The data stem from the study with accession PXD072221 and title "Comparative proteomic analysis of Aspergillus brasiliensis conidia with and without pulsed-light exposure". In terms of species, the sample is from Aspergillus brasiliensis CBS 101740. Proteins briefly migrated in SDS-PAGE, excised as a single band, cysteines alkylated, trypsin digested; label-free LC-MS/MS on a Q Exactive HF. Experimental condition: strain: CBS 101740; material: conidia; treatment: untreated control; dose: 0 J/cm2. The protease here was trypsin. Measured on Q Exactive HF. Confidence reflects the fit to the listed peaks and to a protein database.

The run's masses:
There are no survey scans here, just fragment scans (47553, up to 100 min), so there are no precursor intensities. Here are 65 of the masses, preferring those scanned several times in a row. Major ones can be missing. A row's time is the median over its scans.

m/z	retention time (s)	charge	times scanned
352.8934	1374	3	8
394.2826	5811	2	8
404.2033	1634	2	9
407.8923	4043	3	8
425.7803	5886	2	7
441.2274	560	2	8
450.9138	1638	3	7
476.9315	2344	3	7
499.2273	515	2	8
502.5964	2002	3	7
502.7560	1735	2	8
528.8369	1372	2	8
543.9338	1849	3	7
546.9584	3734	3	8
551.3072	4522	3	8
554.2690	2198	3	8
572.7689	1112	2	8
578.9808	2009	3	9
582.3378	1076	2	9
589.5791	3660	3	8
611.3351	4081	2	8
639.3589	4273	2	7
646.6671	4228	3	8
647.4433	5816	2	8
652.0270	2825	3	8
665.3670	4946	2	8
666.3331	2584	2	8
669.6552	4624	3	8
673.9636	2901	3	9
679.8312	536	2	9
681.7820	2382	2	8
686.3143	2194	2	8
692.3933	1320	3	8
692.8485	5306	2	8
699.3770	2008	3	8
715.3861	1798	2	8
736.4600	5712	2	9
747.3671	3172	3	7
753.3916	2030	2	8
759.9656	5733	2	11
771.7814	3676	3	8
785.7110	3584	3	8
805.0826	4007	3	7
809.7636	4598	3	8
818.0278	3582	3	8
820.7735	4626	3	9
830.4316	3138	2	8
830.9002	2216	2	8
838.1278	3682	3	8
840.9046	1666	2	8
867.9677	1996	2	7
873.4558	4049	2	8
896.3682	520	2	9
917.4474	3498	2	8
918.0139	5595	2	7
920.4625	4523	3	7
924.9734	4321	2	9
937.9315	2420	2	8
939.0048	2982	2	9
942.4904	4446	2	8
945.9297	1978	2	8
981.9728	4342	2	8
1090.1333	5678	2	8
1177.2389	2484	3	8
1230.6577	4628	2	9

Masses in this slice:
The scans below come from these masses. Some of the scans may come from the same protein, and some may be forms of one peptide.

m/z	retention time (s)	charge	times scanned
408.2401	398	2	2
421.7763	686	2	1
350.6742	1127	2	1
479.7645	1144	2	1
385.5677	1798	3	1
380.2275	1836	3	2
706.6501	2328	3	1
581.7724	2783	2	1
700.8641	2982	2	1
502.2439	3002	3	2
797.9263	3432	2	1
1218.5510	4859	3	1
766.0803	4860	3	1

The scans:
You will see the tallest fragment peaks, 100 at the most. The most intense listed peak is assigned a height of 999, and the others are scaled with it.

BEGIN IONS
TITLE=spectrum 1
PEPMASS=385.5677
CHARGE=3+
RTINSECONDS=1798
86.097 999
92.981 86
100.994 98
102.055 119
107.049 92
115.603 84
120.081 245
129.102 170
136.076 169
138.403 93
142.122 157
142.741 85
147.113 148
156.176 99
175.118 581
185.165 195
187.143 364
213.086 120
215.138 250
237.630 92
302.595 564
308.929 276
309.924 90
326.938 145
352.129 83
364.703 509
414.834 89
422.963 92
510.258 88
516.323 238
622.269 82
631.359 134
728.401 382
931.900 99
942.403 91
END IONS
Plausible peptides:
1. LTLVPDGGVKR - 0.99
Fragment annotation: 86.097 (Imm-L/I); 175.118 (y1); 187.143 (a2); 213.086 (internal PD); 215.138 (b2); 364.703 (y7²⁺); 516.323 (y5); 728.401 (y7)

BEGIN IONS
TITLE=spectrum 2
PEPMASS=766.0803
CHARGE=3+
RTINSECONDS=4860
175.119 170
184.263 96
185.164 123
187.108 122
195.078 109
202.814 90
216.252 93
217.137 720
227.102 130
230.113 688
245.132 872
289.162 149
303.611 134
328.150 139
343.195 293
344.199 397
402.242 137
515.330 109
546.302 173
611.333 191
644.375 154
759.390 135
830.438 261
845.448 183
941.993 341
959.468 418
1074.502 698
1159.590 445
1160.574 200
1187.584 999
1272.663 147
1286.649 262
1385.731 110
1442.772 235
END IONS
Plausible peptides:
1. TQLAPETLGLIWQIADKENR - 0.99
Fragment annotation: 175.119 (y1); 230.113 (b2); 289.162 (y2); 328.150 (internal PET); 343.195 (b3); 546.302 (y4); 845.448 (y7); 941.993 (y16²⁺); 1159.590 (y9); 1272.663 (y10); 1385.731 (y11); 1442.772 (y12)

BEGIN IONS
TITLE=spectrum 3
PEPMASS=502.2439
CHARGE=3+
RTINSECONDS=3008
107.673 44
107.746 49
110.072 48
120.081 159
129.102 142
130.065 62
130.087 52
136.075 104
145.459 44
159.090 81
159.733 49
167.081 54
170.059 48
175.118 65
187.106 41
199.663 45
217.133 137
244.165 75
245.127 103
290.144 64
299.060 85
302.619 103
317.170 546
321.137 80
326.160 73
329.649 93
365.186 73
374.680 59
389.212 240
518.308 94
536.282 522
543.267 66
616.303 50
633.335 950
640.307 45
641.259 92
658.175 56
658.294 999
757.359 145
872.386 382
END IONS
Plausible peptides:
1. WREADVDPFVRD - 0.99
Fragment annotation: 120.081 (Imm-F); 159.090 (Imm-W); 217.133 (internal PF-CO); 245.127 (internal PF); 290.144 (y2); 317.170 (y5²⁺); 321.137 (b5-NH3²⁺); 326.160 (b2-NH3); 329.649 (b5²⁺); 374.680 (y6²⁺); 389.212 (y3); 536.282 (y4); 543.267 (b4); 616.303 (y5-NH3); 633.335 (y5); 641.259 (b5-NH3); 658.294 (b5); 757.359 (b6); 872.386 (b7)

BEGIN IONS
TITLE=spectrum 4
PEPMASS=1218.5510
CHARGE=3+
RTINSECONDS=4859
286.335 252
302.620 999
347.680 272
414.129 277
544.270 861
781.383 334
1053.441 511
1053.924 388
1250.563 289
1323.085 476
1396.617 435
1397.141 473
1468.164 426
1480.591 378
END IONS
Plausible peptides:
1. TGAPDFEAAFAGLNLAPAKEAEDEDDDFEAPDNAK with an M+2 precursor - 0.60
Fragment annotation: 544.270 (y5); 1053.441 (y19²⁺); 1250.563 (y23-NH3²⁺); 1323.085 (y25²⁺); 1396.617 (y26²⁺); 1480.591 (y13)

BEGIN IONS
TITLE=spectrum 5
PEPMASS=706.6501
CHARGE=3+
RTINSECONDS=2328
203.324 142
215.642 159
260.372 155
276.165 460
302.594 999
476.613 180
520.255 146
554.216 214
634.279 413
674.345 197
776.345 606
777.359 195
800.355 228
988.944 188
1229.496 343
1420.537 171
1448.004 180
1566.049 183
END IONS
Plausible peptides:
1. ADTEHVFEGQDLAAGGEDTR - 0.90
Fragment annotation: 276.165 (y2); 554.216 (b5); 634.279 (y6); 776.345 (y8); 800.355 (b7); 1229.496 (b11)

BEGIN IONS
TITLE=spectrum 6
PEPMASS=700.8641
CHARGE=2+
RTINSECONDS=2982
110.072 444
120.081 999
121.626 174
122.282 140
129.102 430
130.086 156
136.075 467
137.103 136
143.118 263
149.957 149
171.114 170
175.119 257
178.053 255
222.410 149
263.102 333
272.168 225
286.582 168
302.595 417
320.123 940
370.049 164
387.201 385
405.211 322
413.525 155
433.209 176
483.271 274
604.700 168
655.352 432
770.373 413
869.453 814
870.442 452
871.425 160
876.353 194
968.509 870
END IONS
Plausible peptides:
1. FDGIVVDATPNPR - 0.99
Fragment annotation: 120.081 (Imm-F); 143.118 (internal GI-CO); 171.114 (internal GI); 175.119 (y1); 263.102 (b2); 272.168 (y2); 320.123 (b3); 405.211 (a4); 433.209 (b4); 483.271 (y4); 655.352 (y6); 770.373 (y7); 869.453 (y8); 968.509 (y9)

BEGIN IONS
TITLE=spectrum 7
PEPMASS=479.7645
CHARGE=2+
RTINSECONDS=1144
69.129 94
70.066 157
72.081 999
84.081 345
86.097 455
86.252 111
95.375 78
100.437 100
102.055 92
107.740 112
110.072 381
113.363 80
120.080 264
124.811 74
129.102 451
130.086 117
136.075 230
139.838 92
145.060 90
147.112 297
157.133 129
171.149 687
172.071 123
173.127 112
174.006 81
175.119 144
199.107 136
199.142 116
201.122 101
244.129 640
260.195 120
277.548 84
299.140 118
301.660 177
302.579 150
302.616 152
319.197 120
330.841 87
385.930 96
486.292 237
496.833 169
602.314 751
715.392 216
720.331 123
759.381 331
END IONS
Plausible peptides:
1. SGVLPGETAK - 0.99
Fragment annotation: 70.066 (Imm-P); 72.081 (Imm-V); 84.081 (Imm-K-NH3); 86.097 (Imm-L/I); 102.055 (Imm-E); 129.102 (y1-H2O); 130.086 (y1-NH3); 145.060 (b2); 147.112 (y1); 201.122 (y2-NH3); 244.129 (b3); 301.660 (y6²⁺); 319.197 (y3); 602.314 (y6); 715.392 (y7)

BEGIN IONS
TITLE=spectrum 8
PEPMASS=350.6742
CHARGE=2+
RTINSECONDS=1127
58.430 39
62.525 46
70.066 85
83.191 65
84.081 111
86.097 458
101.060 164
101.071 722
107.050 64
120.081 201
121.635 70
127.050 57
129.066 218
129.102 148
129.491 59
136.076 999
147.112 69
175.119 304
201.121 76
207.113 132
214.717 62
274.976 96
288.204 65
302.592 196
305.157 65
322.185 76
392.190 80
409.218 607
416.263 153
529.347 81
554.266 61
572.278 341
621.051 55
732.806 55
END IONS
Plausible peptides: unknown

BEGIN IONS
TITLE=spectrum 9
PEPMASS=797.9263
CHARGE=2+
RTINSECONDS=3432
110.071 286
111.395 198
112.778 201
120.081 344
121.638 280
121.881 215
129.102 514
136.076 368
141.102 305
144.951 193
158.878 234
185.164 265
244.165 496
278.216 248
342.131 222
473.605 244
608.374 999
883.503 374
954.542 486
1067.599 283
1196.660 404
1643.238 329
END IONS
Plausible peptides:
1. APTEELAFQPGPLPK - 0.90
Fragment annotation: 120.081 (Imm-F); 129.102 (y1-H2O); 141.102 (a2); 244.165 (y2); 608.374 (y6); 883.503 (y8); 954.542 (y9); 1196.660 (y11)

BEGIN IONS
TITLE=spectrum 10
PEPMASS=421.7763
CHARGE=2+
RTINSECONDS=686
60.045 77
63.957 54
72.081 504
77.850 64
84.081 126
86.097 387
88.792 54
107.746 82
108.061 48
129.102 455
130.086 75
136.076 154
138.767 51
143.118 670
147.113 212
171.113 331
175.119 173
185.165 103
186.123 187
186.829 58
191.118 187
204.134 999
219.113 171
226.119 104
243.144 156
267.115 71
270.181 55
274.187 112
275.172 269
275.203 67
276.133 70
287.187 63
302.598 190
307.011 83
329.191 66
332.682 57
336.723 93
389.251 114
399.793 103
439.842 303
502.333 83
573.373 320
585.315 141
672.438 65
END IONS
Plausible peptides:
1. GLVAINKK - 0.99
Fragment annotation: 72.081 (Imm-V); 84.081 (Imm-K-NH3); 86.097 (Imm-L/I); 129.102 (y1-H2O); 130.086 (y1-NH3); 143.118 (a2); 147.113 (y1); 171.113 (b2); 270.181 (b3); 275.203 (y2); 287.187 (y5²⁺); 336.723 (y6²⁺); 389.251 (y3); 502.333 (y4); 573.373 (y5); 672.438 (y6)

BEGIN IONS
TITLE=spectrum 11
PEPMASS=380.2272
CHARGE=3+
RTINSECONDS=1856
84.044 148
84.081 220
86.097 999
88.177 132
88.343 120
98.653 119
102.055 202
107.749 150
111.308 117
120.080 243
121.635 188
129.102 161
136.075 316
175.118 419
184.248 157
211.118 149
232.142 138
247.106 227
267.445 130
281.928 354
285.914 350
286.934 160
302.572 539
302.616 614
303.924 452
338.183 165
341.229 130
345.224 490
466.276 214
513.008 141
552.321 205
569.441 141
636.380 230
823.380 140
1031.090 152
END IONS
Plausible peptides:
1. ARLPNEILGR - 0.85
Fragment annotation: 84.044 (Imm-E-H2O); 86.097 (Imm-L/I); 102.055 (Imm-E); 175.118 (y1); 211.118 (b2-NH3); 232.142 (y2); 341.229 (b3); 345.224 (y3); 552.321 (b5)

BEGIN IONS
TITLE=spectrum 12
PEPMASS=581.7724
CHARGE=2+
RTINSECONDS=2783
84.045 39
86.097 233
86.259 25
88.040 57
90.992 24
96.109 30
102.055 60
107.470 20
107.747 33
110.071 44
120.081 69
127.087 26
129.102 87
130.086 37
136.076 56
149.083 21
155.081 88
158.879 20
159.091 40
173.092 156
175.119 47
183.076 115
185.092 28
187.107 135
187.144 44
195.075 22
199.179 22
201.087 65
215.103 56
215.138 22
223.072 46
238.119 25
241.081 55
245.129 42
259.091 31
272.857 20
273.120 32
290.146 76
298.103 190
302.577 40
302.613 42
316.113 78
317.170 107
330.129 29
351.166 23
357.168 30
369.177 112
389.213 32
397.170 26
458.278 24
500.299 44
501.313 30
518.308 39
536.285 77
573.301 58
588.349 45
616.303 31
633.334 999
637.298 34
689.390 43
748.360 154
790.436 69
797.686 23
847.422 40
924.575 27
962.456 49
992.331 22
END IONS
Against scan 3, the neutral mass is about 342.18 Da lighter. Recurring here: scan 3's y2, y3, y4, y5 and y5²⁺. Shifted by that mass: scan 3's b4 to 201.087 (b2 here), b5 to 316.113 (b3 here).
Plausible peptides:
1. EADVDPFVRD - 0.99
Fragment annotation: 84.045 (Imm-E-H2O); 88.040 (Imm-D); 102.055 (a1); 120.081 (Imm-F); 173.092 (a2); 183.076 (b2-H2O); 187.107 (internal DV-CO); 201.087 (b2); 215.103 (internal DV); 245.129 (internal PF); 273.120 (y2-NH3); 290.146 (y2); 298.103 (b3-H2O); 316.113 (b3); 317.170 (y5²⁺); 330.129 (internal DVD); 389.213 (y3); 397.170 (b4-H2O); 500.299 (internal PFVR); 536.285 (y4); 616.303 (y5-NH3); 633.334 (y5); 748.360 (y6); 847.422 (y7); 962.456 (y8)

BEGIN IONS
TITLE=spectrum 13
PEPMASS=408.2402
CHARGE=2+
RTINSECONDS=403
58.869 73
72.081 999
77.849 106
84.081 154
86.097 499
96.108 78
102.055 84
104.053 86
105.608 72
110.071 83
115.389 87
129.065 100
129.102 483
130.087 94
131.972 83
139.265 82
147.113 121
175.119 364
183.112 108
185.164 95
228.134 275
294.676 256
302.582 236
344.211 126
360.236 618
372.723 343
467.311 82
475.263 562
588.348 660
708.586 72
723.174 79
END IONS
Plausible peptides:
1. AGVLDGKR - 0.99
Fragment annotation: 72.081 (Imm-V); 84.081 (Imm-K-NH3); 86.097 (Imm-L/I); 129.065 (b2); 175.119 (y1); 228.134 (b3); 294.676 (y5²⁺); 344.211 (y6²⁺); 360.236 (y3); 372.723 (y7²⁺); 475.263 (y4); 588.348 (y5)

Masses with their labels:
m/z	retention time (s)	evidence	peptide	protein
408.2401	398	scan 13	AGVLDGKR	DJ-1/PfpI domain-containing protein (A0A1L9UMH2)
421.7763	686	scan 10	GLVAINKK	Actin cytoskeleton-regulatory complex protein END3 (A0A1L9UTR0)
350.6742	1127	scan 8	no label	-
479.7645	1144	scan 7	SGVLPGETAK	Actin cytoskeleton-regulatory complex protein END3 (A0A1L9UTR0)
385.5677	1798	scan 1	LTLVPDGGVKR	allantoicase (A0A1L9UW84)
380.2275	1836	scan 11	ARLPNEILGR	Actin cytoskeleton-regulatory complex protein END3 (A0A1L9UTR0)
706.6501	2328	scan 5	ADTEHVFEGQDLAAGGEDTR	allantoicase (A0A1L9UW84)
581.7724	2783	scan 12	EADVDPFVRD	DJ-1/PfpI domain-containing protein (A0A1L9UMH2)
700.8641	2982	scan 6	FDGIVVDATPNPR	Actin cytoskeleton-regulatory complex protein END3 (A0A1L9UTR0)
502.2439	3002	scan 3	WREADVDPFVRD	DJ-1/PfpI domain-containing protein (A0A1L9UMH2)
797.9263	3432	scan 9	APTEELAFQPGPLPK	Actin cytoskeleton-regulatory complex protein END3 (A0A1L9UTR0)
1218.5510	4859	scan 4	TGAPDFEAAFAGLNLAPAKEAEDEDDDFEAPDNAK with an M+2 precursor (uncertain)	Actin cytoskeleton-regulatory complex protein END3 (A0A1L9UTR0), if the peptide is right
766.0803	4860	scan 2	TQLAPETLGLIWQIADKENR	Actin cytoskeleton-regulatory complex protein END3 (A0A1L9UTR0)

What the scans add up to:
- Scans 1 and 5: 2 peptides of allantoicase (ASPBRDRAFT_115966, A0A1L9UW84). These scans cover residues 310-329 and 336-346 of its 358 residues.
- Scans 2, 6, 7, 9, 10 and 11: 6 peptides of Actin cytoskeleton-regulatory complex protein END3 (ASPBRDRAFT_193607, A0A1L9UTR0). These scans cover residues 47-66, 89-116, 156-165, 171-180 and 667-674 of its 1276 residues. Scan 4 may belong here too.
- Scans 3, 12 and 13: 3 peptides of DJ-1/PfpI domain-containing protein (ASPBRDRAFT_81985, A0A1L9UMH2). These scans cover residues 136-143 and 214-225 of its 225 residues.